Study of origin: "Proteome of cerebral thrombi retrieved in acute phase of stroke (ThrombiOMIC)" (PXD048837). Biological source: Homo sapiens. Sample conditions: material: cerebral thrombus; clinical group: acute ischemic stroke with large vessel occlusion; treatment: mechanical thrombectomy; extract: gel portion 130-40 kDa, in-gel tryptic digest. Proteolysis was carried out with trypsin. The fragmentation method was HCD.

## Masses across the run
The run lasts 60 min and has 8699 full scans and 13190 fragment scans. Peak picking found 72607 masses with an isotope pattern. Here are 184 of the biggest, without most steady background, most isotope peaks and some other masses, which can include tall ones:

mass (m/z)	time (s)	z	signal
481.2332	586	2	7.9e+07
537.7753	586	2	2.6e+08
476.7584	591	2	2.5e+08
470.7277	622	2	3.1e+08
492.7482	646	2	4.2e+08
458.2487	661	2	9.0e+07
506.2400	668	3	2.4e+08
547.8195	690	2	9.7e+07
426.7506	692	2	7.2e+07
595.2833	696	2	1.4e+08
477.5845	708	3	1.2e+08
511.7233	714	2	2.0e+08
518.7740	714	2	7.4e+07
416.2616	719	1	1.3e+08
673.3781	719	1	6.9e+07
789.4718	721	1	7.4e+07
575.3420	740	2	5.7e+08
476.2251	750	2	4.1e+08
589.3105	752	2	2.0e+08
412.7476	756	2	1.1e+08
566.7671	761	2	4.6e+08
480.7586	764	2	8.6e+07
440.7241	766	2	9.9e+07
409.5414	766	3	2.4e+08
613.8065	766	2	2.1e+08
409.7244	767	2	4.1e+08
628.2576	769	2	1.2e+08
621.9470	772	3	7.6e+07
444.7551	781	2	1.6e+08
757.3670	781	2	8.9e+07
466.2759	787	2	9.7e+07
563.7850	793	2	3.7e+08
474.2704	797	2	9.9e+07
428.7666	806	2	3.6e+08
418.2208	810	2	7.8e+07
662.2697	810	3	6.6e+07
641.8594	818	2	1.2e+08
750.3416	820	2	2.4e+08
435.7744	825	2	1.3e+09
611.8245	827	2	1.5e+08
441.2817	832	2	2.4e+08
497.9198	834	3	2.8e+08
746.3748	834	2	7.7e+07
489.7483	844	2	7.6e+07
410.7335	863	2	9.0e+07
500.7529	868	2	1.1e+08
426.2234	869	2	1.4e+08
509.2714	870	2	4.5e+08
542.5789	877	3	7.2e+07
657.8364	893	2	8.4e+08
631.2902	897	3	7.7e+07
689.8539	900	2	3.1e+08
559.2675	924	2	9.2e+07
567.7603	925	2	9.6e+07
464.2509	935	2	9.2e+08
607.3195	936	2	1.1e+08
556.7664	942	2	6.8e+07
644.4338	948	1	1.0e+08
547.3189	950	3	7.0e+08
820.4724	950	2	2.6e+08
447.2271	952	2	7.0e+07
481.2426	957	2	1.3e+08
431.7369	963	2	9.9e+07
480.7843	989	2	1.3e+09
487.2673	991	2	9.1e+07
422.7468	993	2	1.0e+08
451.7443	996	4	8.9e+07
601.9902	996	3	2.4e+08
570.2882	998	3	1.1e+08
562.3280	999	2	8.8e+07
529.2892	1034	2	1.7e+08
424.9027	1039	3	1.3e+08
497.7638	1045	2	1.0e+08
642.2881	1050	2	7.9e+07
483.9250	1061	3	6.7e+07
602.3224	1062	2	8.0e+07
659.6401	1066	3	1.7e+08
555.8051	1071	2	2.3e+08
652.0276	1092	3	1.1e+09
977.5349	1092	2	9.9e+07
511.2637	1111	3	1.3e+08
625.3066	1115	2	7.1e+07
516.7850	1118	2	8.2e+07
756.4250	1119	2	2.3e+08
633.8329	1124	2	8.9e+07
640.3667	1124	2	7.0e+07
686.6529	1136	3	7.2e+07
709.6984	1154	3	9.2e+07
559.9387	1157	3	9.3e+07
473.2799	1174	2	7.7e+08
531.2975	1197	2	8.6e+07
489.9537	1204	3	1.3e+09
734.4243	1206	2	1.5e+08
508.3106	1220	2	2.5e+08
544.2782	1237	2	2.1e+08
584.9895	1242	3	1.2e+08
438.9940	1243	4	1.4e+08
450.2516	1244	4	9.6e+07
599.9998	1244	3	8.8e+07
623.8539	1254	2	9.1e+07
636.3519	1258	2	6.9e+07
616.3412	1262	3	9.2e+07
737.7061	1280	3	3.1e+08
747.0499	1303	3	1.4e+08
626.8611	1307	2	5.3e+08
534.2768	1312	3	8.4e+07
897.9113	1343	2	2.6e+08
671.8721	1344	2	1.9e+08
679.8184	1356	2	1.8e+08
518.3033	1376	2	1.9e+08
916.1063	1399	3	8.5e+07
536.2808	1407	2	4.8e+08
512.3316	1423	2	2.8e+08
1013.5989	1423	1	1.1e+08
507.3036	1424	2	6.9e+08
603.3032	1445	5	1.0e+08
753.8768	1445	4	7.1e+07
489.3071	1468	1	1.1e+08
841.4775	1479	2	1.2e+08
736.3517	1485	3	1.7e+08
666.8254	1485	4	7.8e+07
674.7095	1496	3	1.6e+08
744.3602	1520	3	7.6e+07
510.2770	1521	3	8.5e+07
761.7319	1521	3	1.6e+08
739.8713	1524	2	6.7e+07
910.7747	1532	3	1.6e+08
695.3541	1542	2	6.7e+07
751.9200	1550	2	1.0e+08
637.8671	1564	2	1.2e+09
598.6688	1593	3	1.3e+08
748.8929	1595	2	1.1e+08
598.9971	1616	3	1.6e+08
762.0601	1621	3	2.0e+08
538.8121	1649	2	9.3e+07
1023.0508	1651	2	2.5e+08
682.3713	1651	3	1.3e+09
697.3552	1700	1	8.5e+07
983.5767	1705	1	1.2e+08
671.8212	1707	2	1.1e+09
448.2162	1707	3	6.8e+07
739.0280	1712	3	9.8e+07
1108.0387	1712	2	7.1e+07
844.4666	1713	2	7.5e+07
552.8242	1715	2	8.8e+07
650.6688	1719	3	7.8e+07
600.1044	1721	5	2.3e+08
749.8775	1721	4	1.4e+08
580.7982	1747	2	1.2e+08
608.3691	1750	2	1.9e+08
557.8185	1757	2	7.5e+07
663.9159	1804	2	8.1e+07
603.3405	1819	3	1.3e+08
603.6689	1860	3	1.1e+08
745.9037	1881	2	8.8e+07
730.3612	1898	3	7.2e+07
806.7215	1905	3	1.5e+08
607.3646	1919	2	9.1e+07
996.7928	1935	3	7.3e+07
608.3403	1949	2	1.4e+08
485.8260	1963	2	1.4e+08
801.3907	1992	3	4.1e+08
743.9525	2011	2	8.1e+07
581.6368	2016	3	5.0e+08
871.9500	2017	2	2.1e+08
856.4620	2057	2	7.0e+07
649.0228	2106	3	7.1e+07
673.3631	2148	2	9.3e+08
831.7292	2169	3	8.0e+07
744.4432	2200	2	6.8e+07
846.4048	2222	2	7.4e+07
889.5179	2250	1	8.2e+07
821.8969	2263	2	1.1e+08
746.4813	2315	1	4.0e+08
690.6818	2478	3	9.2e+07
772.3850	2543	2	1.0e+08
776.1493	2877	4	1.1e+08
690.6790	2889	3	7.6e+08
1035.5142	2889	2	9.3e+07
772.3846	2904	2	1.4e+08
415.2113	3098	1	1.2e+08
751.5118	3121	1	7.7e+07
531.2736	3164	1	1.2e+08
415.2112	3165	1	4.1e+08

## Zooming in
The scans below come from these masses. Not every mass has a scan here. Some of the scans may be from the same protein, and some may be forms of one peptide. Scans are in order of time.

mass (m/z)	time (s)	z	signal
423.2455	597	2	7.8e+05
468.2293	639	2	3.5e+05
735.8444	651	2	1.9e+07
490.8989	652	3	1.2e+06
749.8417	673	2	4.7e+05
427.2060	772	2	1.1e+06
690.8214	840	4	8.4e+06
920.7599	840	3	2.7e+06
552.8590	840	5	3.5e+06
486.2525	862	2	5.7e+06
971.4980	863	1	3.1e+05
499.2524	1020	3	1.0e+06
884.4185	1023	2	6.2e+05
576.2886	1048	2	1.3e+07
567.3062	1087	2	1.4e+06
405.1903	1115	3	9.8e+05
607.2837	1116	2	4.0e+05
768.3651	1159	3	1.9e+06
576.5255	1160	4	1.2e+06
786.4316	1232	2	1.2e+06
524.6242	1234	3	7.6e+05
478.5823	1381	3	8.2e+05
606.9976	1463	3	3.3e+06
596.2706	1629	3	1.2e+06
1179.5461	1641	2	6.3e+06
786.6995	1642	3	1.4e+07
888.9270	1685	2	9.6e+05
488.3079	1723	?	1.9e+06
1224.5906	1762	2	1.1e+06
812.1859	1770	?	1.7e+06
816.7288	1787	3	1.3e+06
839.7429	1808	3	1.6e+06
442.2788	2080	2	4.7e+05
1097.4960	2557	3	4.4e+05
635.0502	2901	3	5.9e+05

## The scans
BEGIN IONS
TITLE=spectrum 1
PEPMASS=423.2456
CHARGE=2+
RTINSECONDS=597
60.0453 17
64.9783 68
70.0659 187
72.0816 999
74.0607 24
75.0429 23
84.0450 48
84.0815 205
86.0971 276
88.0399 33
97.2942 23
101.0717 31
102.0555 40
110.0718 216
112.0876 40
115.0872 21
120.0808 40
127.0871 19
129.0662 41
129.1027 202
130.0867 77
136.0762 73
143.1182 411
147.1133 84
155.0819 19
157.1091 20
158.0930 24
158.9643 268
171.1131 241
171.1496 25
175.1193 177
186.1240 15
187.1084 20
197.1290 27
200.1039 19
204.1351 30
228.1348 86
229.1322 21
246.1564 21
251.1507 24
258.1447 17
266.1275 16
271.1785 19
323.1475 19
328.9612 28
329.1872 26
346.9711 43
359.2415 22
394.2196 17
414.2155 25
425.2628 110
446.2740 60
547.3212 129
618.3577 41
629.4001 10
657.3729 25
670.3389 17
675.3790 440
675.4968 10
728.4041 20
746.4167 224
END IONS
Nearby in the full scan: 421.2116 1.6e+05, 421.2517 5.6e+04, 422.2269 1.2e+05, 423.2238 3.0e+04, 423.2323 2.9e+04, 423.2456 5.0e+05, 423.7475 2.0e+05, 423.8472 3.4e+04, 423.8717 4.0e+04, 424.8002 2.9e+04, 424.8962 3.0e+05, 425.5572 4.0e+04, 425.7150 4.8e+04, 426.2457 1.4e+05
Explained peaks:
175.1193 y1 +R
246.1564 y2 +A
359.2415 y3 +I
446.2740 y4 +S
547.3212 y5 +T
618.3577 y6 +A
675.3790 y7 +G
746.4167 y8 +A
171.1131 b2 +VA
228.1348 b3 +G
157.1091 y1-H2O
158.0930 y1-NH3
229.1322 y2-NH3
657.3729 y7-H2O
329.1872 y7-H2O++
728.4041 y8-H2O
143.1182 a2
101.0717 int AG-CO
129.0662 int AG
200.1039 int AGA
60.0453 imm S
72.0816 imm V
74.0607 imm T
86.0971 imm L/I
112.0876 imm R-NH3
Peptide matches:
  VAGATSIAR (very high)
From: Vinculin (VCL, P18206)

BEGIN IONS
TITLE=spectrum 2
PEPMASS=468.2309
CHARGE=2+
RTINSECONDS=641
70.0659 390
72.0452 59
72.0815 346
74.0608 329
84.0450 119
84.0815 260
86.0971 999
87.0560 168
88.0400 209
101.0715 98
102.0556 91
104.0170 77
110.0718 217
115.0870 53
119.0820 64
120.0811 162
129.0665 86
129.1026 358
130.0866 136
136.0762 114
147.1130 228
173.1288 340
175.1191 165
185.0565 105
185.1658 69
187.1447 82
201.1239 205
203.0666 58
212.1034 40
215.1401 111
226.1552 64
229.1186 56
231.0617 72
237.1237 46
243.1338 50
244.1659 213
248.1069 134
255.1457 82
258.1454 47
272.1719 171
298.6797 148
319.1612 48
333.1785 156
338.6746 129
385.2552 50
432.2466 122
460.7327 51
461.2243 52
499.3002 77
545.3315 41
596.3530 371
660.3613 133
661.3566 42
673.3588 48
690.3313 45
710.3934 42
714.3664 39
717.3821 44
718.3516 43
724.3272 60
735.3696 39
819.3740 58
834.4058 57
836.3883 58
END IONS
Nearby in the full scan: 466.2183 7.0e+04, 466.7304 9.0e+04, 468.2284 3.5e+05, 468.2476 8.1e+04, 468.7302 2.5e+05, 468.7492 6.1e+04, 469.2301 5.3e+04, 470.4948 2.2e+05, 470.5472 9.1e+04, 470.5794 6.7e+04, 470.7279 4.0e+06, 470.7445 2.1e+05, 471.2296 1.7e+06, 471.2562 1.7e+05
Explained peaks:
147.1130 y1 +K
333.1785 y3 +GE
432.2466 y4 +V
545.3315 y5 +L
660.3613 y6 +D
834.4058 y7 +C[+71.0371]
129.1026 y1-H2O
130.0866 y1-NH3
258.1454 y2-H2O
74.0608 a1
248.1069 a2
72.0815 imm V
84.0450 imm E-H2O
84.0815 imm K-NH3
86.0971 imm L/I
88.0400 imm D
102.0556 imm E
Peptide matches:
  TC[+71.0371]DLVGEK (very high)
From: Cation-dependent mannose-6-phosphate receptor (M6PR, P20645)

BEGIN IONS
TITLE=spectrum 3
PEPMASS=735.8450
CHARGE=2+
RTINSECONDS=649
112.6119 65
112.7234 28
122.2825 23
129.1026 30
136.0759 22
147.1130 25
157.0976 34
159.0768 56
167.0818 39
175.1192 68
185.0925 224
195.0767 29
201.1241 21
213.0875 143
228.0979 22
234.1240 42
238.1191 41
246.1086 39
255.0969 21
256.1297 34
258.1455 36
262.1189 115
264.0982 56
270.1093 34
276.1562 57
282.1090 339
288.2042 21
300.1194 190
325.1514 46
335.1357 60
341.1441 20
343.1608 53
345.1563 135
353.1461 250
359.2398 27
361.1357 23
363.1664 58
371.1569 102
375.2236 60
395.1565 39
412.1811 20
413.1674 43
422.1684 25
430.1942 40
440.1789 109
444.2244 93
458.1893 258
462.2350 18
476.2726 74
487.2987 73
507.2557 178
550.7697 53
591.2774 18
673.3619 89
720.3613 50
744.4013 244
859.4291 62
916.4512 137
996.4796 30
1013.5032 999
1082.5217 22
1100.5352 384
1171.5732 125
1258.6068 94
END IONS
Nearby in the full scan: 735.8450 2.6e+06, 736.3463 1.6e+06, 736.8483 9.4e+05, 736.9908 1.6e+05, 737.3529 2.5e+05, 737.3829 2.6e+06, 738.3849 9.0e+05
Explained peaks:
175.1192 y1 +R
288.2042 y2 +I
359.2398 y3 +A
487.2987 y4 +Q
673.3619 y6 +GE
744.4013 y7 +A
859.4291 y8 +D
916.4512 y9 +G
1013.5032 y10 +P
507.2557 y10++
1100.5352 y11 +S
550.7697 y11++
1171.5732 y12 +A
1258.6068 y13 +S
213.0875 b2 +DP
300.1194 b3 +S
371.1569 b4 +A
458.1893 b5 +S
996.4796 y10-NH3
1082.5217 y11-H2O
195.0767 b2-H2O
282.1090 b3-H2O
353.1461 b4-H2O
440.1789 b5-H2O
185.0925 a2
343.1608 a4
430.1942 a5
159.0768 int SA
228.0979 int SAS-H2O
238.1191 int PSA-H2O
246.1086 int SAS
256.1297 int PSA
270.1093 int PGD
341.1441 int PGDA
Peptide matches:
  DPSASPGDAGEQAIR (very high)
From: Vinculin (VCL, P18206)

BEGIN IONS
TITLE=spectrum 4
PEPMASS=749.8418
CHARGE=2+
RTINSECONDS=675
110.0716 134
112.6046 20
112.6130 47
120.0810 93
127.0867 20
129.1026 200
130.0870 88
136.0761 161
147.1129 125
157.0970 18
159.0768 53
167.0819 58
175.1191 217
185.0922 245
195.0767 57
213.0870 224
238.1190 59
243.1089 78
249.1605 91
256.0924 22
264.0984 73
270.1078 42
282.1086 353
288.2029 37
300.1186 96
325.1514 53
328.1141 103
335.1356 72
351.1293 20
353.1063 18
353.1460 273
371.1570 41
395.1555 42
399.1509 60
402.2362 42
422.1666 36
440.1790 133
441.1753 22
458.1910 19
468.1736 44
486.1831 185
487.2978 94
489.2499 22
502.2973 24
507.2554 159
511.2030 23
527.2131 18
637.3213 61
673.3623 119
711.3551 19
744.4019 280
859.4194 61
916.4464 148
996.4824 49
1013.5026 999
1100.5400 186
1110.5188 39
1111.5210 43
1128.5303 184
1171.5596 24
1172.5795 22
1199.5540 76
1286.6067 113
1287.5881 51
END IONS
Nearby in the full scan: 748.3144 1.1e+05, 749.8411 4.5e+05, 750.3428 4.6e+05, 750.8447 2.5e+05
Compared with scan 3, this peptide measures about 27.99 Da heavier. The peaks in common include that scan's y2, y4, y6, y7, y8, y9, y10 and y10++. Shifted by that mass: that scan's b5 to 486.1831, y11 to 1128.5303, y12 to 1199.5540, y13 to 1286.6067.
Explained peaks:
175.1191 y1 +R
288.2029 y2 +I
487.2978 y4 +QA
673.3623 y6 +GE
744.4019 y7 +A
859.4194 y8 +D
916.4464 y9 +G
1013.5026 y10 +P
507.2554 y10++
1128.5303 y11 +S[+27.9949]
1199.5540 y12 +A
1286.6067 y13 +S
213.0870 b2 +DP
300.1186 b3 +S
371.1570 b4 +A
486.1831 b5 +S[+27.9949]
996.4824 y10-NH3
1110.5188 y11-H2O
195.0767 b2-H2O
282.1086 b3-H2O
353.1460 b4-H2O
468.1736 b5-H2O
185.0922 a2
458.1910 a5
159.0768 int SA
270.1078 int S[+27.9949]PG
527.2131 int PGDAGE
1111.5210 y11-H2O iso1
Peptide matches:
  DPSAS[+27.9949]PGDAGEQAIR (high)
From: Vinculin (VCL, P18206)

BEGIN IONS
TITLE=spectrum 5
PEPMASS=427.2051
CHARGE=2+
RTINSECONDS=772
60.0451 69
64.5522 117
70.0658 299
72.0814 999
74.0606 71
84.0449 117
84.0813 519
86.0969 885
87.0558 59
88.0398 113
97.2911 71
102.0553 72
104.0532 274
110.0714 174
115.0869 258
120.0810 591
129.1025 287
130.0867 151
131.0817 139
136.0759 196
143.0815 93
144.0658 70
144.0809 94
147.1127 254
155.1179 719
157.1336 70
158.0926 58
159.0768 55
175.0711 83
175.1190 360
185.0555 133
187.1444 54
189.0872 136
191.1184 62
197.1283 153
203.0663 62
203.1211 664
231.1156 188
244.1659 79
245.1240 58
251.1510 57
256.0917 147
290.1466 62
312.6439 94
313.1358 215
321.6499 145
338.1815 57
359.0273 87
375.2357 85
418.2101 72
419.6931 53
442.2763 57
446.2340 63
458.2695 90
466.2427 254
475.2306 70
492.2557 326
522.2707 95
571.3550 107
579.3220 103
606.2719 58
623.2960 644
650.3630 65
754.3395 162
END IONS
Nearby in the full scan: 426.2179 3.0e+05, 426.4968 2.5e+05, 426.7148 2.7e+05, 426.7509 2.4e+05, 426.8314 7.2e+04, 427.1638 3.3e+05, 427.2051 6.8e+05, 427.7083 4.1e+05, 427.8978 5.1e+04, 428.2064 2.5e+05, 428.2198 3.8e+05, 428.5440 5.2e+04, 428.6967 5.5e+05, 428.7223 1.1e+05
Explained peaks:
175.1190 y1 +R
338.1815 y2 +Y
492.2557 y4 +GP
623.2960 y5 +M
754.3395 y6 +M
231.1156 b2 +VM
158.0926 y1-NH3
418.2101 y3-NH3
475.2306 y4-NH3
606.2719 y5-NH3
203.1211 a2
70.0658 imm P
72.0814 imm V
104.0532 imm M
136.0759 imm Y
Peptide matches:
  VMMGPYR (very high)
From: Vinculin (VCL, P18206)

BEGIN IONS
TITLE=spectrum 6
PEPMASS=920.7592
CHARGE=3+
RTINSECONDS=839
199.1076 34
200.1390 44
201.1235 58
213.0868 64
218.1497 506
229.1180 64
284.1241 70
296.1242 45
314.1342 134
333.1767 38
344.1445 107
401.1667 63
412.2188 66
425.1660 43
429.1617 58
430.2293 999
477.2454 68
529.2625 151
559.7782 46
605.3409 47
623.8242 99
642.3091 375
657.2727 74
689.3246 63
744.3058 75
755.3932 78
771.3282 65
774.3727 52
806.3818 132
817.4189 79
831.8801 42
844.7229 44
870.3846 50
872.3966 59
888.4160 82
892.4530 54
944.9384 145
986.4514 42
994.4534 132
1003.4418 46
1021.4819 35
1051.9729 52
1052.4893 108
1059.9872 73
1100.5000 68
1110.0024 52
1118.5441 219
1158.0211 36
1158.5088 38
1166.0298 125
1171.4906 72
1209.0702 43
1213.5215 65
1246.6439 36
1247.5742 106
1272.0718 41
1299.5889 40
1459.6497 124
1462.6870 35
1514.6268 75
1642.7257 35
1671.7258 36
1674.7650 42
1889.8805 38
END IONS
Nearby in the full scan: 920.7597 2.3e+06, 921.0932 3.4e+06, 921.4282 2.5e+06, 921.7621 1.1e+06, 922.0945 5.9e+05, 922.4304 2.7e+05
Explained peaks:
218.1497 y2 +AK
333.1767 y3 +D
430.2293 y4 +P
642.3091 y6 +PD
755.3932 y7 +I
892.4530 y8 +H
1021.4819 y9 +E
1118.5441 y10 +P
559.7782 y10++
1246.6439 y11 +K
623.8242 y11++
774.3727 y13++ +WD
944.9384 y16++ +PED
1052.4893 y18++ +SK
1110.0024 y19++ +D
1209.0702 y21++ +PT
806.3818 y21+++
844.7229 y22+++ +D
229.1180 b2 +ID
344.1445 b3 +D
657.2727 b6 +PTD
744.3058 b7 +S
872.3966 b8 +K
1213.5215 b11 +PED
1514.6268 b13 +WD
1642.7257 b14 +K
870.3846 b15++ +P
1003.4418 b17++ +EH
1059.9872 b18++ +I
1166.0298 b20++ +PD
1272.0718 b22++ +PD
200.1390 y2-H2O
412.2188 y4-H2O
201.1235 a2
199.1076 int PT
213.0868 int DP
284.1241 int PDA
296.1242 int DPT-H2O
314.1342 int DPT
401.1667 int PTDS
425.1660 int PDPD
429.1617 int DDPT
477.2454 int PEHI
529.2625 int PTDSK
689.3246 int PEHIPD
771.3282 int PEDWDK
Peptide matches:
  IDDPTDSKPEDWDKPEHIPDPDAK (very high)
From: Calreticulin (CALR, P27797)

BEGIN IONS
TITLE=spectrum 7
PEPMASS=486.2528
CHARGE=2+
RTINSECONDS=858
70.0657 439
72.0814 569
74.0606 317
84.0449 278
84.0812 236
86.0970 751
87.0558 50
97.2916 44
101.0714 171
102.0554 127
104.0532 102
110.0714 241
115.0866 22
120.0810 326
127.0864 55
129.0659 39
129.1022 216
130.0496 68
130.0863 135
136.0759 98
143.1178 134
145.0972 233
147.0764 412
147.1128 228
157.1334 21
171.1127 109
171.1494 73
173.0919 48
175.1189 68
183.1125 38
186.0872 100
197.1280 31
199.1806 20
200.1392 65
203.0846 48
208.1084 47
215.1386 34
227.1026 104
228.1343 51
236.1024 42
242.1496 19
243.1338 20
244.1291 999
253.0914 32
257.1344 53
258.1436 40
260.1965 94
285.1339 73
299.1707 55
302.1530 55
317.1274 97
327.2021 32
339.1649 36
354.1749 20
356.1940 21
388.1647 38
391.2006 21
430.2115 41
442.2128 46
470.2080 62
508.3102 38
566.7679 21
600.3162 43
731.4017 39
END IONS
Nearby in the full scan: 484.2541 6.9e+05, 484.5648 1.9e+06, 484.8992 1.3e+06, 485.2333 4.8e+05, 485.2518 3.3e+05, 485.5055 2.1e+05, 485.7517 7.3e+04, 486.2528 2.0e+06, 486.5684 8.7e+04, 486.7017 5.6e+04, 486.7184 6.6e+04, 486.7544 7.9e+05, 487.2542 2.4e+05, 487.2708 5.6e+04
Explained peaks:
147.0764 y1 +Q
244.1291 y2 +P
171.1127 b2 +VA
302.1530 b3 +M
600.3162 b6 +ANI
129.0659 y1-H2O
130.0496 y1-NH3
227.1026 y2-NH3
354.1749 y3-H2O
470.2080 b5-NH3
143.1178 a2
186.0872 int AN
200.1392 int NI-CO
203.0846 int AM
228.1343 int NI
242.1496 int IQ
299.1707 int ANI
317.1274 int MAN
356.1940 int NIQ
388.1647 int AMAN
430.2115 int MANI
70.0657 imm P
72.0814 imm V
84.0449 imm Q-NH3
86.0970 imm L/I
87.0558 imm N
101.0714 imm Q
104.0532 imm M
Peptide matches:
  VAMANIQPQ (very high)
From: Vinculin (VCL, P18206)

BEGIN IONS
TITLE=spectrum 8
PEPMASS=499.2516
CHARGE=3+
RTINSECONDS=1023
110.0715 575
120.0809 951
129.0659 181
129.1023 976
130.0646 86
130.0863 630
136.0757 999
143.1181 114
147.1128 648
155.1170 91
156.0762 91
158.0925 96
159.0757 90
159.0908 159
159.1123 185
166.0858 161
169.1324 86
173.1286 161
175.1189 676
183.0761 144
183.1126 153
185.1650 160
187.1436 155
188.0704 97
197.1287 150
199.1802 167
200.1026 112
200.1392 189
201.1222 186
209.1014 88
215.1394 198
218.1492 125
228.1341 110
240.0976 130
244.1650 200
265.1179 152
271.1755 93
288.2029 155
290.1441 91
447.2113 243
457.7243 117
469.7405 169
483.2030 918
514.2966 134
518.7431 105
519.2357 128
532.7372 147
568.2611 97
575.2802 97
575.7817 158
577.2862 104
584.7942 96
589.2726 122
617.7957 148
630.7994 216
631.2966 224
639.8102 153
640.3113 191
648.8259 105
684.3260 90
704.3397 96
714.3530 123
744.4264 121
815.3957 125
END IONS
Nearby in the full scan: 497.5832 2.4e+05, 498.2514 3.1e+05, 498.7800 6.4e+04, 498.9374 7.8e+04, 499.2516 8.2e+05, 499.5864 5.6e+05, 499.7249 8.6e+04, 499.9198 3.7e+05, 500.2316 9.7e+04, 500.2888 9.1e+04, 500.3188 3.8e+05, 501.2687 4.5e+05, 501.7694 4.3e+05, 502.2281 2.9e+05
Explained peaks:
147.1128 y1 +K
218.1492 y2 +A
684.3260 y6
584.7942 y11++
648.8259 y12++ +Q
200.1026 b2 +AQ
129.1023 y1-H2O
130.0863 y1-NH3
200.1392 y2-H2O
201.1222 y2-NH3
640.3113 y12-NH3++
704.3397 y13-NH3++
183.0761 b2-NH3
Peptide matches:
  AQQVSQGLDVLTAK, carrying a calcium ion in place of two protons (+37.947 Da) at an undetermined site (low)
From: Vinculin (VCL, P18206), if the peptide is right

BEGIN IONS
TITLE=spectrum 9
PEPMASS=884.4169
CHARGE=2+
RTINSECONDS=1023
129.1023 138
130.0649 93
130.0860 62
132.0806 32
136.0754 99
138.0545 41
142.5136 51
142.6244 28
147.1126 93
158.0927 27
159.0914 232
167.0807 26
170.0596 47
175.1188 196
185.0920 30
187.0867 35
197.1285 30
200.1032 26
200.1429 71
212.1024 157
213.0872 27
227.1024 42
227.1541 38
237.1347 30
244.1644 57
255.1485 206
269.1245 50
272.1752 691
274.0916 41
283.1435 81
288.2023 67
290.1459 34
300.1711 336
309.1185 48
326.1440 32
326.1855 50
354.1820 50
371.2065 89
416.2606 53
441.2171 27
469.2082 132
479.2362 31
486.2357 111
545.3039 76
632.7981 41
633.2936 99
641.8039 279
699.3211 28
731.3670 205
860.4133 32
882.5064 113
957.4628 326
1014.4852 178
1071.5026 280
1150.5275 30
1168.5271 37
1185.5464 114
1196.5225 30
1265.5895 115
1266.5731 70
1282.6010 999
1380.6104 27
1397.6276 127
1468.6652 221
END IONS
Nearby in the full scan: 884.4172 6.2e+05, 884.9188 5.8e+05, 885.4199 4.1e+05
Explained peaks:
175.1188 y1 +R
288.2023 y2 +I
416.2606 y3 +Q
545.3039 y4 +E
731.3670 y6 +GE
860.4133 y7 +E
957.4628 y8 +P
479.2362 y8++
1014.4852 y9 +G
1071.5026 y10 +G
1185.5464 y11 +N
1282.6010 y12 +P
641.8039 y12++
1397.6276 y13 +D
699.3211 y13++
1468.6652 y14 +A
300.1711 b2 +WL
371.2065 b3 +A
486.2357 b4 +D
158.0927 y1-NH3
1168.5271 y11-NH3
632.7981 y12-H2O++
633.2936 y12-NH3++
1380.6104 y13-NH3
272.1752 a2
185.0920 int DP-CO
212.1024 int PN
213.0872 int DP
227.1024 int PE
269.1245 int PNG
326.1440 int PNGG
159.0914 imm W
Peptide matches:
  WLADPNGGPEGEEQIR (very high)
From: Vinculin (VCL, P18206)

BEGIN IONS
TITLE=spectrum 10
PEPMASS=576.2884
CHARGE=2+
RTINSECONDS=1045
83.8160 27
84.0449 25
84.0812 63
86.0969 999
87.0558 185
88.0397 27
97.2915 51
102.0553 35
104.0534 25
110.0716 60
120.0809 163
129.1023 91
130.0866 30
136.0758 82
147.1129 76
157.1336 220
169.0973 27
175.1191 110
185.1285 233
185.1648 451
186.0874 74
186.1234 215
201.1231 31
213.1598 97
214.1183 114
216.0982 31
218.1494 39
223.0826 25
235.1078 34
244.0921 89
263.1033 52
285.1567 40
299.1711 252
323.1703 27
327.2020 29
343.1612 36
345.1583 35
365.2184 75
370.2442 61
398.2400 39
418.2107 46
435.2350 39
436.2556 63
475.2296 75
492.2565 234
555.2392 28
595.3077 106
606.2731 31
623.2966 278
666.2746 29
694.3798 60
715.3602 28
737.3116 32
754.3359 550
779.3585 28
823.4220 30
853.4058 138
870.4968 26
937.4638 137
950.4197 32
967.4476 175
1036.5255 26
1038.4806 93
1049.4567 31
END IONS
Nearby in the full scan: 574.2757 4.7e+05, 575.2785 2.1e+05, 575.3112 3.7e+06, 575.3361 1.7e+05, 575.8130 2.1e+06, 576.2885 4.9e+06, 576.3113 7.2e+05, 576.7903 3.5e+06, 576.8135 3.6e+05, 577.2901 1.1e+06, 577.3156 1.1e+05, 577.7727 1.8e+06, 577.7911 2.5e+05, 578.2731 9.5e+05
Compared with scan 5, the neutral mass is about 298.17 Da heavier. Shared peaks include scan 5's y1, y4, y5 and y6.
Explained peaks:
175.1191 y1 +R
435.2350 y3 +PY
492.2565 y4 +G
623.2966 y5 +M
754.3359 y6 +M
853.4058 y7 +V
967.4476 y8 +N
1038.4806 y9 +A
185.1285 b2 +LA
299.1711 b3 +N
398.2400 b4 +V
418.2107 y3-NH3
475.2296 y4-NH3
606.2731 y5-NH3
737.3116 y6-NH3
950.4197 y8-NH3
157.1336 a2
370.2442 a4
186.0874 int AN
186.1234 int NV-CO
214.1183 int NV
285.1567 int ANV
345.1583 int NVM
86.0969 imm L/I
87.0558 imm N
104.0534 imm M
136.0758 imm Y
Peptide matches:
  LANVMMGPYR (very high)
From: Vinculin (VCL, P18206)

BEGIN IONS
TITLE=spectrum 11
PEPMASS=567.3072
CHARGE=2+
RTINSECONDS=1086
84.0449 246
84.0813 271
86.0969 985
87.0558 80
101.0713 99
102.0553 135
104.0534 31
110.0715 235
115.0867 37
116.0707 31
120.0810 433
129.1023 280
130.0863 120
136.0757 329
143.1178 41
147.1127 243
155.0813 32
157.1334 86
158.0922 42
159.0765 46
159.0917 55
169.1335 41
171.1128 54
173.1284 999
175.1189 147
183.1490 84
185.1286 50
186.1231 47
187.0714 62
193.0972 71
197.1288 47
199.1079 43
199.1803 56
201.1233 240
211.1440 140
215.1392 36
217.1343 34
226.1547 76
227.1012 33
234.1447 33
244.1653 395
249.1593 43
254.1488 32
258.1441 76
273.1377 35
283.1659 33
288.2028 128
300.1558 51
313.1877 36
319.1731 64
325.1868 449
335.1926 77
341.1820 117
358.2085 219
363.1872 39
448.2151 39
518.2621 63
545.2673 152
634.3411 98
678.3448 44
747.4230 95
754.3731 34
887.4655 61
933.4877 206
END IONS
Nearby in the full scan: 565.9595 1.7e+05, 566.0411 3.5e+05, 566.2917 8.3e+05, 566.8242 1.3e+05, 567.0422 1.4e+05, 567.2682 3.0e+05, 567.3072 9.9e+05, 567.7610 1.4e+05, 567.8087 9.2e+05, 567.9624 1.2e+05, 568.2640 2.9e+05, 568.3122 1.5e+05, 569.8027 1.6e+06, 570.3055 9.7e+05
Explained peaks:
147.1127 y1 +K
234.1447 y2 +S
335.1926 y3 +T
634.3411 y6 +S[+27.9949]AL
747.4230 y7 +I
933.4877 y9 +GE
201.1233 b2 +SL
258.1441 b3 +G
129.1023 y1-H2O
130.0863 y1-NH3
173.1284 a2
300.1558 int LGE
84.0449 imm E-H2O
84.0813 imm K-NH3
86.0969 imm L/I
102.0553 imm E
Peptide matches:
  SLGEIS[+27.9949]ALTSK (moderate)
  SLGEISALT[+27.9949]SK (very low)
The site of the modification is ambiguous.
From: Vinculin (VCL, P18206)

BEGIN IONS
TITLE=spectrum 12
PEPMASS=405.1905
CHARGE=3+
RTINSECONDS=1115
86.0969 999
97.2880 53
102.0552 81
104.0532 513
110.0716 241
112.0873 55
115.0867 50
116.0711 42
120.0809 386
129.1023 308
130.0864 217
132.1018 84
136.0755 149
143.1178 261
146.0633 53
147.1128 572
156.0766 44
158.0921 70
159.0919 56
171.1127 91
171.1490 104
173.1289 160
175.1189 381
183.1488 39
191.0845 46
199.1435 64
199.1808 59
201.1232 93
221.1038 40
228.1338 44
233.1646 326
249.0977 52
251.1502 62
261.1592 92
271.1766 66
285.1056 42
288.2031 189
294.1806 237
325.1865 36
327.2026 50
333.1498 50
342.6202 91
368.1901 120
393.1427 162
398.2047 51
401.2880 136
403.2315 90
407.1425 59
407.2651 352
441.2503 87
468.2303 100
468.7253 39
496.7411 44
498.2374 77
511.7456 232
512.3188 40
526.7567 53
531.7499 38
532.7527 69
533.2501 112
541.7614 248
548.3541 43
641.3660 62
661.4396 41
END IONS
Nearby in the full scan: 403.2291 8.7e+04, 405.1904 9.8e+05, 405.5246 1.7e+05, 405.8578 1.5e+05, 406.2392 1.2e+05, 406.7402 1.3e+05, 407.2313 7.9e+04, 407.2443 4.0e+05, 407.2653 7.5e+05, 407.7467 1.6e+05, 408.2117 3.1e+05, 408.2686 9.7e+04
Explained peaks:
175.1189 y1 +R
288.2031 y2 +I
401.2880 y3 +I
398.2047 y6++ +INE[+37.9469]
541.7614 y9++ +SAE
158.0921 y1-NH3
271.1766 y2-NH3
333.1498 y5-NH3++
532.7527 y9-H2O++
533.2501 y9-NH3++
191.0845 a2
86.0969 imm L/I
102.0552 imm E
104.0532 imm M
112.0873 imm R-NH3
Peptide matches:
  MSAEINEIIR with a calcium ion in place of two protons (+37.947 Da); the site is not settled (high)
From: Vinculin (VCL, P18206)

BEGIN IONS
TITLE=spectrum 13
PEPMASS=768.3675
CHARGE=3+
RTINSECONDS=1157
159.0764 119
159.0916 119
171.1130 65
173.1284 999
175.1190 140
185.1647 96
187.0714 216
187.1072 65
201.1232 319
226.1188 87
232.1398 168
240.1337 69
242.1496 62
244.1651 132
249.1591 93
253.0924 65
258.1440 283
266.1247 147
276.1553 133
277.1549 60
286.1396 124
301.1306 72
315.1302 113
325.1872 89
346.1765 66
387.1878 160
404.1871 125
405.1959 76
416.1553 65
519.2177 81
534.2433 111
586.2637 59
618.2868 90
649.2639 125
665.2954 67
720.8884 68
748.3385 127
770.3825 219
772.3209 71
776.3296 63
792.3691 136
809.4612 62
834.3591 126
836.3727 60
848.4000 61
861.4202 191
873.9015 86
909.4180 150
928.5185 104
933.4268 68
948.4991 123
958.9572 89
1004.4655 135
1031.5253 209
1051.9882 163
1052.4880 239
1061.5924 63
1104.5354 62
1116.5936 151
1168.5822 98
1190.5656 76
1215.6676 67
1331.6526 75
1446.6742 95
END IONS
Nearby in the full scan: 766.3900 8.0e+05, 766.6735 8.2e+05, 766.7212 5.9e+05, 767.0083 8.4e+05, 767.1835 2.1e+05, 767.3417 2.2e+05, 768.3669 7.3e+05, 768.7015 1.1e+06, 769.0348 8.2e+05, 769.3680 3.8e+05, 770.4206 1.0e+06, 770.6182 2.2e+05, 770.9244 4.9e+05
Explained peaks:
276.1553 y2 +EK
405.1959 y3 +E
534.2433 y4 +E
649.2639 y5 +D
748.3385 y6 +V
861.4202 y7 +L
1031.5253 y9 +GI
1168.5822 y10 +H
1331.6526 y11 +Y
1446.6742 y12 +D
792.3691 y13++ +H
873.9015 y14++ +Y
909.4180 y15++ +A
958.9572 y16++ +V
1051.9882 y18++ +GE
201.1232 b2 +SL
258.1440 b3 +G
387.1878 b4 +E
665.2954 b12++
240.1337 b3-H2O
173.1284 a2
159.0764 int GE-CO
171.1130 int LG
187.0714 int GE
253.0924 int HD
286.1396 int GEV
301.1306 int YH
416.1553 int YHD
1052.4880 y18++ iso1
Peptide matches:
  SLGEVAYHDYHGILVDEEEK (very high)
From: Alpha-adducin (ADD1, P35611)

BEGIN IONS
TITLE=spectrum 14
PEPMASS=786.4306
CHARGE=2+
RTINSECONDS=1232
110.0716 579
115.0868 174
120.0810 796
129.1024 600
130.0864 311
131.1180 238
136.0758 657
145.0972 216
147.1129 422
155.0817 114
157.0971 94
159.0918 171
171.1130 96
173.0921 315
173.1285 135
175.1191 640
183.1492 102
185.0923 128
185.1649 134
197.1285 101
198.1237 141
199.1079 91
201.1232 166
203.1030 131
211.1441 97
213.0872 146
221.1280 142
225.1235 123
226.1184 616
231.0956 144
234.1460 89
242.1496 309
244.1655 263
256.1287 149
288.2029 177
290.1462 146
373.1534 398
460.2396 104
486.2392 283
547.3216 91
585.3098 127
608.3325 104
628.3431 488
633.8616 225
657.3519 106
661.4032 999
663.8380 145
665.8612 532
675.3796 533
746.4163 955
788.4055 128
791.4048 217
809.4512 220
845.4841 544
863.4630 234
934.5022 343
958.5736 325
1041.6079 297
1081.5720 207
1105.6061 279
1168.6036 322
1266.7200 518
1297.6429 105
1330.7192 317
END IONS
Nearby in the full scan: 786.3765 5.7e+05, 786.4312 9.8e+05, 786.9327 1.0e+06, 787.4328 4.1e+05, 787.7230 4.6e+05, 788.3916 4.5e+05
Compared with scan 1, this peptide measures about 726.37 Da heavier. The peaks in common include that scan's y1, y5, y7 and y8.
Explained peaks:
175.1191 y1 +R
547.3216 y5
675.3796 y7 +GA
746.4163 y8 +A
845.4841 y9 +V
958.5736 y10 +L
1105.6061 y11 +M[+15.9949]
1330.7192 y13 +PQ
665.8612 y13++
242.1496 b2 +IQ
1041.6079 y11-CH4SO
608.3325 y12-H2O++
1266.7200 y13-CH4SO
633.8616 y13-CH4SO++
657.3519 y13-NH3++
225.1235 b2-NH3
373.1534 int PQM[+15.9949]
486.2392 int PQM[+15.9949]L
585.3098 int PQM[+15.9949]LV
Peptide matches:
  IQPQM[+15.9949]LVAGATSIAR (very high)
From: Vinculin (VCL, P18206)

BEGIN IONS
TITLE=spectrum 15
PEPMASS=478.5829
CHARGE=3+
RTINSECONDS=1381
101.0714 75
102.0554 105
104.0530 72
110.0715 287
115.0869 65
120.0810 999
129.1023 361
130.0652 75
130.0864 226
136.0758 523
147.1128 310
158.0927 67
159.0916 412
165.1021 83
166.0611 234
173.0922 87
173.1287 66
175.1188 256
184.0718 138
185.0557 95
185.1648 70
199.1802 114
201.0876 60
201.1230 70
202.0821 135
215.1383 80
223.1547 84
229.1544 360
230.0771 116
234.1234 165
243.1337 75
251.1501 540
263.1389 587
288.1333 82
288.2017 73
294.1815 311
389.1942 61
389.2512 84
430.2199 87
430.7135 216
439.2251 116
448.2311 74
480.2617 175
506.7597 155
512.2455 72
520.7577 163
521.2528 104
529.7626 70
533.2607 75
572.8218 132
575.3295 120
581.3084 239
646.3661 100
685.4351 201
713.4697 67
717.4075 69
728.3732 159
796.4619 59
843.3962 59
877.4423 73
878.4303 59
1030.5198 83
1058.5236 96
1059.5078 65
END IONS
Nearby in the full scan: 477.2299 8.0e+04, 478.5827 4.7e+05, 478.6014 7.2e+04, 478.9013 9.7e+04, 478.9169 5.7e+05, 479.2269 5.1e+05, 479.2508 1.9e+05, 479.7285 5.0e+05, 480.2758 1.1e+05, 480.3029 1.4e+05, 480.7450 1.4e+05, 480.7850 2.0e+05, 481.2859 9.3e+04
Explained peaks:
263.1389 y2 +PF
448.2311 b7++
1058.5236 b8 +Y
529.7626 b8++
533.2607 b4-NH3
389.1942 b6-NH3++
877.4423 b7-H2O
878.4303 b7-NH3
439.2251 b7-H2O++
520.7577 b8-H2O++
521.2528 b8-NH3++
101.0714 a1
1030.5198 a8
110.0715 imm H
120.0810 imm F
136.0758 imm Y
Peptide matches:
  QQHRPFTYLPF (low)
From: Thromboxane-A synthase (TBXAS1, P24557), if the peptide is right

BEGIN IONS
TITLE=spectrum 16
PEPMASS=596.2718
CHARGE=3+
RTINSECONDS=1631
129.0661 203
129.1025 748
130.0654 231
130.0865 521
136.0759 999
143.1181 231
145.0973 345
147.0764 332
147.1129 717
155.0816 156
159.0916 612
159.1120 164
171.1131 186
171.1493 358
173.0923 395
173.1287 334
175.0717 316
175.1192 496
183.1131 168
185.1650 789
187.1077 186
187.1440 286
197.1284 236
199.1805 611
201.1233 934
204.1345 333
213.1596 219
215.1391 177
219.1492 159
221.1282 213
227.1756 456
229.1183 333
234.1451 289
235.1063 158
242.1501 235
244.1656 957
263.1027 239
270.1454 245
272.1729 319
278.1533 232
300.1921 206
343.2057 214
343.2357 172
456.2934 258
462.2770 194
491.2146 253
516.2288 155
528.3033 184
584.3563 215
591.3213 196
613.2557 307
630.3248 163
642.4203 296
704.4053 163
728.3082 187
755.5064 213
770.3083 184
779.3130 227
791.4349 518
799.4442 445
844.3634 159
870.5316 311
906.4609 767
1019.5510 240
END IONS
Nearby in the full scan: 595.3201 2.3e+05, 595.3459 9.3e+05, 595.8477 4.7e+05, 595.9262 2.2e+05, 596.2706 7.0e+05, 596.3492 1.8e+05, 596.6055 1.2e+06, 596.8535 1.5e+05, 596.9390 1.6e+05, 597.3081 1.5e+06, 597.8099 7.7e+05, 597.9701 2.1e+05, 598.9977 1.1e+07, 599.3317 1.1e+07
Explained peaks:
147.1129 y1 +K
234.1451 y2 +S
844.3634 y14++
213.1596 b2 +VL
129.1025 y1-H2O
130.0865 y1-NH3
779.3130 y13-NH3++
185.1650 a2
159.0916 imm W
Peptide matches:
  VLQLTSWDEDAWASK with a calcium ion in place of two protons (+37.947 Da) (unlocalised) (low)
From: Vinculin (VCL, P18206), if the peptide is right

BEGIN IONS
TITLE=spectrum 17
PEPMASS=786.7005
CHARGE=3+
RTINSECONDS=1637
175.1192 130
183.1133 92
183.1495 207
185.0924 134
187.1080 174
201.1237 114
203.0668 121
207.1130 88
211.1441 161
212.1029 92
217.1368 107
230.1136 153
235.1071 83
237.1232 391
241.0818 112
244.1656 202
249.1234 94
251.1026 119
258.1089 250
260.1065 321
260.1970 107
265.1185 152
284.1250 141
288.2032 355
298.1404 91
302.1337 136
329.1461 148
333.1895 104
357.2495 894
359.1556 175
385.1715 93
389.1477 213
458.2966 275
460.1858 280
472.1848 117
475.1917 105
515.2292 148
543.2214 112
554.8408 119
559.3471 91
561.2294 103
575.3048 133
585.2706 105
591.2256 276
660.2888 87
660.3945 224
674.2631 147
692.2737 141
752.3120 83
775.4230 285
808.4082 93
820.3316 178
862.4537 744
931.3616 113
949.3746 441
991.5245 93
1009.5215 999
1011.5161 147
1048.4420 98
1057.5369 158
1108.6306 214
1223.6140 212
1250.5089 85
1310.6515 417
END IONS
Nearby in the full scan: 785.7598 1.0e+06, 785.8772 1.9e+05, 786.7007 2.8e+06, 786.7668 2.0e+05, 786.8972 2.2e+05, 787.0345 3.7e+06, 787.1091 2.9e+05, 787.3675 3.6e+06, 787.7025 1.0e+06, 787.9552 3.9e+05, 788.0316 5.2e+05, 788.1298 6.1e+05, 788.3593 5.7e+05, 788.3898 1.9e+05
Explained peaks:
260.1970 y2 +IK
357.2495 y3 +P
458.2966 y4 +T
559.3471 y5 +T
660.3945 y6 +T
775.4230 y7 +D
862.4537 y8 +S
1009.5215 y9 +F
1223.6140 y11 +DV
1310.6515 y12 +S
260.1065 b2 +MQ
389.1477 b3 +E
460.1858 b4 +A
591.2256 b5 +M
692.2737 b6 +T
820.3316 b7 +Q
949.3746 b8 +E
1048.4420 b9 +V
1250.5089 b11 +SD
674.2631 b6-H2O
931.3616 b8-H2O
183.1495 int PI-CO
187.1080 int VS
203.0668 int SD
207.1130 int FS-CO
211.1441 int PI
212.1029 int TQ-H2O
230.1136 int TQ
235.1071 int FS
258.1089 int QE
284.1250 int VSD-H2O
302.1337 int VSD
329.1461 int QEA
359.1556 int TQE
Peptide matches:
  MQEAMTQEVSDVFSDTTTPIK (very high)
From: Vinculin (VCL, P18206)

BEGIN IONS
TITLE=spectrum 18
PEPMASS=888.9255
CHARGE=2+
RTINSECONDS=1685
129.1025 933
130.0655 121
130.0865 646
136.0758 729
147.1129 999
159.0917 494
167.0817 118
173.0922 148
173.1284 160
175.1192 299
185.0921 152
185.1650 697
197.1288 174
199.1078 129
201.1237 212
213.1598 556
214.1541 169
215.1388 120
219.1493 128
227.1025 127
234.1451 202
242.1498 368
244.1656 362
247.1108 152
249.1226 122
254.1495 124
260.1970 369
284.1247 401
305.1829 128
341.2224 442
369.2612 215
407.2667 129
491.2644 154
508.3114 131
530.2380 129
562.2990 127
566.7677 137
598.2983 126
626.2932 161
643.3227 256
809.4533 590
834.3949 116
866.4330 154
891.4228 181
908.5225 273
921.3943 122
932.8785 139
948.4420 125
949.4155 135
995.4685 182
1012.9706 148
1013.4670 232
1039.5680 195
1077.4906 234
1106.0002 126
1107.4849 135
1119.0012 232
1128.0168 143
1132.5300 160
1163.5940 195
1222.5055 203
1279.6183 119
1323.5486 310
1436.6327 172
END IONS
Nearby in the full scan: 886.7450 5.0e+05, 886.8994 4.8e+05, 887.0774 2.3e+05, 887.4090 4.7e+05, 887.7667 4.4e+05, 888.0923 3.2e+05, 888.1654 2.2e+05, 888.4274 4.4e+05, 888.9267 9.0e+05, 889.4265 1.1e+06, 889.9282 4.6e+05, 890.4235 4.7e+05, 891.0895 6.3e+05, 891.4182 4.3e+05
Explained peaks:
147.1129 y1 +K
234.1451 y2 +S
305.1829 y3 +A
491.2644 y4 +W
562.2990 y5 +A
921.3943 y8 +DED
1107.4849 y9 +W
1222.5055 y10 +S[+27.9949]
1323.5486 y11 +T
1436.6327 y12 +L
213.1598 b2 +VL
341.2224 b3 +Q
129.1025 y1-H2O
130.0865 y1-NH3
185.1650 a2
159.0917 imm W
Peptide matches:
  VLQLTS[+27.9949]WDEDAWASK (high)
From: Vinculin (VCL, P18206)

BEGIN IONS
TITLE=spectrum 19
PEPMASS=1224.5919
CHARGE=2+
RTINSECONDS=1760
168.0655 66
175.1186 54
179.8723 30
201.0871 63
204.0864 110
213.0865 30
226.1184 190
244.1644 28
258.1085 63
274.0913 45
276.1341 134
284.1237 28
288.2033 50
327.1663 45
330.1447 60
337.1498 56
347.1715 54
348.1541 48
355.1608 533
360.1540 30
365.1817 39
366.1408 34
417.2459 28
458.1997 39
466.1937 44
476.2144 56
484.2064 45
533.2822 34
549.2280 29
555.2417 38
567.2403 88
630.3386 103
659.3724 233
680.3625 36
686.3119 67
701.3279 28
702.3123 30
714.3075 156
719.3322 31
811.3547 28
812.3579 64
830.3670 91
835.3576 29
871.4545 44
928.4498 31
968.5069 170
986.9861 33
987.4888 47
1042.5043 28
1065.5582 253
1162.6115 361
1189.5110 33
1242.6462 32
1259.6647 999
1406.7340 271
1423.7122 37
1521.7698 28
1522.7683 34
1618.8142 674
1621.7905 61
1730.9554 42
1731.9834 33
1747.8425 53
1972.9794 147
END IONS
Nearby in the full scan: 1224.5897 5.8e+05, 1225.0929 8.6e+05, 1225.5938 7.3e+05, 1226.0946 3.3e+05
Explained peaks:
175.1186 y1 +R
288.2033 y2 +L
417.2459 y3 +Q[+0.9840]
659.3724 y5 +LE
871.4545 y7 +PD
968.5069 y8 +P
1065.5582 y9 +P
1162.6115 y10 +P
1259.6647 y11 +P
630.3386 y11++
1406.7340 y12 +F
1521.7698 y13 +D
1618.8142 y14 +P
1747.8425 y15 +E
1972.9794 y17 +PQ
986.9861 y17++
201.0871 b2 +EA
348.1541 b3 +F
476.2144 b4 +Q
701.3279 b6 +PQ
830.3670 b7 +E
1189.5110 b10 +PDF
1242.6462 y11-NH3
1042.5043 y18-NH3++
330.1447 b3-H2O
458.1997 b4-H2O
812.3579 b7-H2O
213.0865 int PD
226.1184 int QP
258.1085 int QE
276.1341 int FQ
337.1498 int PQE-H2O
347.1715 int AFQ
355.1608 int PQE
360.1540 int PDF
567.2403 int PQEPD
714.3075 int PQEPDF
987.4888 y17++ iso1
1522.7683 y13 iso1
Peptide matches:
  EAFQPQEPDFPPPPPDLEQ[+0.9840]LR (very high)
From: Vinculin (VCL, P18206)

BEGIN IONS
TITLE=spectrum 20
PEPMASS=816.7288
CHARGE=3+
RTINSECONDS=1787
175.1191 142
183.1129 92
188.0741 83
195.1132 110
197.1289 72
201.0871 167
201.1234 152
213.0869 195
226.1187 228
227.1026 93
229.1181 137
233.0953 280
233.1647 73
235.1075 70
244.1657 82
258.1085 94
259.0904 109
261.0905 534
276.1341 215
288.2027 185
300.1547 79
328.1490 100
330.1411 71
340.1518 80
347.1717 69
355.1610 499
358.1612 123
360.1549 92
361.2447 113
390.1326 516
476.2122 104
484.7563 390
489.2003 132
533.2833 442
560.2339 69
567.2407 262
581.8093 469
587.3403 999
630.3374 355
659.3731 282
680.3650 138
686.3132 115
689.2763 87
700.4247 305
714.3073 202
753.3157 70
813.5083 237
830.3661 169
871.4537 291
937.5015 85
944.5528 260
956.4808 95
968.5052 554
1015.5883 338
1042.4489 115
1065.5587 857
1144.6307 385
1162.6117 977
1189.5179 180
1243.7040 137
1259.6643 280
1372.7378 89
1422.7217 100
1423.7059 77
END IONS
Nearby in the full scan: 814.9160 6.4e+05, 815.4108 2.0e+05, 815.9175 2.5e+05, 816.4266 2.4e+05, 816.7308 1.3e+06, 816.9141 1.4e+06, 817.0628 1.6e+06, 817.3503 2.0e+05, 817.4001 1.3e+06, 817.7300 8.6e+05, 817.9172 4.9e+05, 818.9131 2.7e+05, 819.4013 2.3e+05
Same neutral mass as scan 19, at another charge and at about the same time. Shared peaks include scan 19's y2, y5, y7, y8, y9, y10, y11 and y11++.
Explained peaks:
175.1191 y1 +R
288.2027 y2 +L
659.3731 y5 +LEQ[+0.9840]
871.4537 y7 +PD
968.5052 y8 +P
484.7563 y8++
1065.5587 y9 +P
533.2833 y9++
1162.6117 y10 +P
581.8093 y10++
1259.6643 y11 +P
630.3374 y11++
201.0871 b2 +EA
476.2122 b4 +FQ
830.3661 b7 +PQE
1042.4489 b9 +PD
1189.5179 b10 +F
330.1411 b3-H2O
195.1132 int PP
201.1234 int DL-CO
213.0869 int PD
226.1187 int QP
227.1026 int EP
229.1181 int DL
258.1085 int QE
259.0904 int EQ[+0.9840]
276.1341 int FQ
340.1518 int DLE-H2O
347.1717 int AFQ
355.1610 int PQE
358.1612 int DLE
360.1549 int PDF
489.2003 int EPDF
567.2407 int PQEPD
714.3073 int PQEPDF
Peptide matches:
  EAFQPQEPDFPPPPPDLEQ[+0.9840]LR (high)
From: Vinculin (VCL, P18206)

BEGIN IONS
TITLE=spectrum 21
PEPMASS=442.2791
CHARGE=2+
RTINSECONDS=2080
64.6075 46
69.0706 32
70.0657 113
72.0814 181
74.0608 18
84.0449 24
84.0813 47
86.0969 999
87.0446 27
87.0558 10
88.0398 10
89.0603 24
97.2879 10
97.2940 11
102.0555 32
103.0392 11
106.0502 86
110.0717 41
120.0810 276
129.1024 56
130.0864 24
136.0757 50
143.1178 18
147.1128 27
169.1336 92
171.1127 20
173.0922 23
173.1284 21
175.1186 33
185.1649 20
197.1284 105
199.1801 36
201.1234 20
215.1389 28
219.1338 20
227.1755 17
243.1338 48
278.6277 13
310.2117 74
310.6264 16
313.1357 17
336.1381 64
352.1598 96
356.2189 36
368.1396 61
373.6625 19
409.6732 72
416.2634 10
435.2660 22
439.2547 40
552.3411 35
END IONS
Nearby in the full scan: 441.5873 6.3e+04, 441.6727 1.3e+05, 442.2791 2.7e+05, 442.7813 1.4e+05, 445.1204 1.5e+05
Explained peaks:
106.0502 y1 +S
219.1338 y2 +I
243.1338 b2 +EL
356.2189 b3 +L
552.3411 b5 +PV
88.0398 y1-H2O
201.1234 y2-H2O
435.2660 b4-H2O
102.0555 a1
215.1389 a2
169.1336 int PV-CO
197.1284 int PV
199.1801 int LL-CO
227.1755 int LL
310.2117 int LPV
70.0657 imm P
72.0814 imm V
84.0449 imm E-H2O
86.0969 imm L/I
Peptide matches:
  ELLPVLIS (low)
From: Vinculin (VCL, P18206), if the peptide is right

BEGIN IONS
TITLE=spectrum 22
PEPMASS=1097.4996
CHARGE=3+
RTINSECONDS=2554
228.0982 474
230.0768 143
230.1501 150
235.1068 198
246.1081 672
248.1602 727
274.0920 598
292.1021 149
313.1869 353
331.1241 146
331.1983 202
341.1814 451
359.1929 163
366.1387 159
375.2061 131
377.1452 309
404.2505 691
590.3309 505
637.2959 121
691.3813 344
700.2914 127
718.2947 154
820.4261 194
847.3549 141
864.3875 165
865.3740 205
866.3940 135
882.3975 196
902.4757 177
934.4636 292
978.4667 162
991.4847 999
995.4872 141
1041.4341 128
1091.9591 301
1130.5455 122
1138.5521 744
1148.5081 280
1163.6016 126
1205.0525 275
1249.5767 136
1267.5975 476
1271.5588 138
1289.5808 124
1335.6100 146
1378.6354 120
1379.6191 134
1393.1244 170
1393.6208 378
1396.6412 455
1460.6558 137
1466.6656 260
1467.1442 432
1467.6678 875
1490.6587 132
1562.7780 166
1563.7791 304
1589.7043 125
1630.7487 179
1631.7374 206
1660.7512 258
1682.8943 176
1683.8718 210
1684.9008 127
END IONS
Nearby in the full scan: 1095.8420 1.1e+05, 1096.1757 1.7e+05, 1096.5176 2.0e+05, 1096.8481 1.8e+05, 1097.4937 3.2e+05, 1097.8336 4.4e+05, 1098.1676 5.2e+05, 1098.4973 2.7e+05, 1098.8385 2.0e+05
Explained peaks:
248.1602 y2 +TK
404.2505 y4 +GV
590.3309 y5 +W
691.3813 y6 +T
820.4261 y7 +E
934.4636 y8 +N
991.4847 y9 +G
1138.5521 y10 +F
1267.5975 y11 +E
1396.6412 y12 +E
1467.6678 y13 +A
1630.7487 y14 +Y
1041.4341 y18++
1091.9591 y19++ +T
1148.5081 y20++ +I
1205.0525 y21++ +L
1335.6100 y23++ +NF
1393.1244 y24++ +D
1466.6656 y25++ +F
246.1081 b3 +SGT
359.1929 b4 +I
882.3975 b8
995.4872 b9 +L
1589.7043 b14
1660.7512 b15 +A
230.1501 y2-H2O
1249.5767 y11-H2O
1378.6354 y12-H2O
1379.6191 y12-NH3
228.0982 b3-H2O
341.1814 b4-H2O
718.2947 b7-NH3
864.3875 b8-H2O
865.3740 b8-NH3
978.4667 b9-NH3
331.1983 a4
230.0768 int DN
235.1068 int AY
331.1241 int TND
375.2061 int NFL
377.1452 int FDN
1393.6208 y24++ iso1
Peptide matches:
  SGTIFDNFLITNDEAYAEEFGNETWGVTK, carrying a sodium ion in place of a proton (+21.982 Da) at an undetermined site (high)
From: Calreticulin (CALR, P27797)

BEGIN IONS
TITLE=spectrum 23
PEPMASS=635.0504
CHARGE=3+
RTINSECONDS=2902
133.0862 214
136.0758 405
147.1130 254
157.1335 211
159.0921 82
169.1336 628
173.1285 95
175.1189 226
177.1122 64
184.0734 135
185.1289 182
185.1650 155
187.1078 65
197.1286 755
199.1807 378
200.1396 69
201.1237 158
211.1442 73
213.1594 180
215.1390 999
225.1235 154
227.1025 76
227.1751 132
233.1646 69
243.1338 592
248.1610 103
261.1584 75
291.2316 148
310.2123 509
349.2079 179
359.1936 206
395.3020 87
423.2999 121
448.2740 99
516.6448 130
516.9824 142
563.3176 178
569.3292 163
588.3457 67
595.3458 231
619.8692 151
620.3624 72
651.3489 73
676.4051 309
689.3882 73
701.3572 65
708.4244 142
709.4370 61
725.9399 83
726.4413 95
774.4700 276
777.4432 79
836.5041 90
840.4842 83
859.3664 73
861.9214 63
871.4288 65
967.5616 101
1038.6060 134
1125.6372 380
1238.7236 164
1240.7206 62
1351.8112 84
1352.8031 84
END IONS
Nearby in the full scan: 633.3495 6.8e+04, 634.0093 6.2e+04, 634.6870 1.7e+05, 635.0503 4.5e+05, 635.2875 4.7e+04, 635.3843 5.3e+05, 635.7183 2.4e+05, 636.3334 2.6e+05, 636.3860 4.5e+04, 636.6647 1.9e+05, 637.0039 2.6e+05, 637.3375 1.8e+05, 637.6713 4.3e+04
Explained peaks:
147.1130 y1 +K
248.1610 y2 +T
349.2079 y3 +T
448.2740 y4 +V
595.3458 y5 +F
708.4244 y6 +I
967.5616 y8 +MK
1038.6060 y9 +A
1125.6372 y10 +S
563.3176 y10++
1238.7236 y11 +I
619.8692 y11++
1351.8112 y12 +L
676.4051 y12++
725.9399 y13++ +V
774.4700 y14++ +P
516.6448 y14+++
243.1338 b2 +EL
225.1235 b2-H2O
215.1390 a2
310.2123 int LPV
423.2999 int LLPV
516.9824 y14+++ iso1
726.4413 y13++ iso1
1352.8031 y12 iso1
Peptide matches:
  ELLPVLISAMKIFVTTK (very high)
From: Vinculin (VCL, P18206)

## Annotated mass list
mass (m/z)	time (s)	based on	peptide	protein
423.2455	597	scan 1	VAGATSIAR	VCL
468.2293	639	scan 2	TC[+71.0371]DLVGEK	M6PR
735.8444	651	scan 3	DPSASPGDAGEQAIR	VCL
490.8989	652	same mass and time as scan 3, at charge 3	DPSASPGDAGEQAIR	VCL
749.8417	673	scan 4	DPSAS[+27.9949]PGDAGEQAIR	VCL
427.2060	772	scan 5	VMMGPYR	VCL
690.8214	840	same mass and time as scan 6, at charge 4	IDDPTDSKPEDWDKPEHIPDPDAK	CALR
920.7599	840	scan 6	IDDPTDSKPEDWDKPEHIPDPDAK	CALR
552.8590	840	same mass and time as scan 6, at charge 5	IDDPTDSKPEDWDKPEHIPDPDAK	CALR
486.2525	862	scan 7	VAMANIQPQ	VCL
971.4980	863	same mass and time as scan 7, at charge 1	VAMANIQPQ	VCL
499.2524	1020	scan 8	AQQVSQGLDVLTAK + a calcium ion in place of two protons (+37.947 Da) (site open) (only a guess)	VCL, if the peptide is right
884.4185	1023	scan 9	WLADPNGGPEGEEQIR	VCL
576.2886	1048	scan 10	LANVMMGPYR	VCL
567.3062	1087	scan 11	SLGEIS[+27.9949]ALTSK (site uncertain)	VCL
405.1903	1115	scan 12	MSAEINEIIR + a calcium ion in place of two protons (+37.947 Da) (site open)	VCL
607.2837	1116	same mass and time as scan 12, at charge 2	MSAEINEIIR plus a calcium ion in place of two protons (+37.947 Da), site not determined	VCL
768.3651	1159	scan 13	SLGEVAYHDYHGILVDEEEK	ADD1
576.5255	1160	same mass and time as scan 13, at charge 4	SLGEVAYHDYHGILVDEEEK	ADD1
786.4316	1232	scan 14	IQPQM[+15.9949]LVAGATSIAR	VCL
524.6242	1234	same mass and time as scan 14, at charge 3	IQPQM[+15.9949]LVAGATSIAR	VCL
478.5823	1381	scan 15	QQHRPFTYLPF (only a guess)	TBXAS1, if the peptide is right
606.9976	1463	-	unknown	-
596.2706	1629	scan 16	VLQLTSWDEDAWASK plus a calcium ion in place of two protons (+37.947 Da), site not determined (only a guess)	VCL, if the peptide is right
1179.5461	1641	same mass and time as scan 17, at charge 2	MQEAMTQEVSDVFSDTTTPIK	VCL
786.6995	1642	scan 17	MQEAMTQEVSDVFSDTTTPIK	VCL
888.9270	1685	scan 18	VLQLTS[+27.9949]WDEDAWASK	VCL
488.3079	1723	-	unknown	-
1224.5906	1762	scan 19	EAFQPQEPDFPPPPPDLEQ[+0.9840]LR	VCL
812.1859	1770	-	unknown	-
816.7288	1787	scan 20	EAFQPQEPDFPPPPPDLEQ[+0.9840]LR	VCL
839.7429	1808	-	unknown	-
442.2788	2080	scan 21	ELLPVLIS (only a guess)	VCL, if the peptide is right
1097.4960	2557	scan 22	SGTIFDNFLITNDEAYAEEFGNETWGVTK and a sodium ion in place of a proton (+21.982 Da), position not fixed by the fragments	CALR
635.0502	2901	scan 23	ELLPVLISAMKIFVTTK	VCL

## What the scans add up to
- Scans 1, 3, 4, 5, 7, 9, 10, 11, 12, 14, 17, 18, 19, 20 and 23: 13 peptides of Vinculin (VCL, P18206). These scans cover residues 200-216, 237-261, 286-300, 394-409, 434-444, 529-538, 587-607, 739-758 and 833-853 of its 1134 residues. Scans 8, 16 and 21 may belong here too.
- Scans 6 and 22: 2 peptides of Calreticulin (CALR, P27797). These scans cover residues 225-248 and 323-351 of its 417 residues.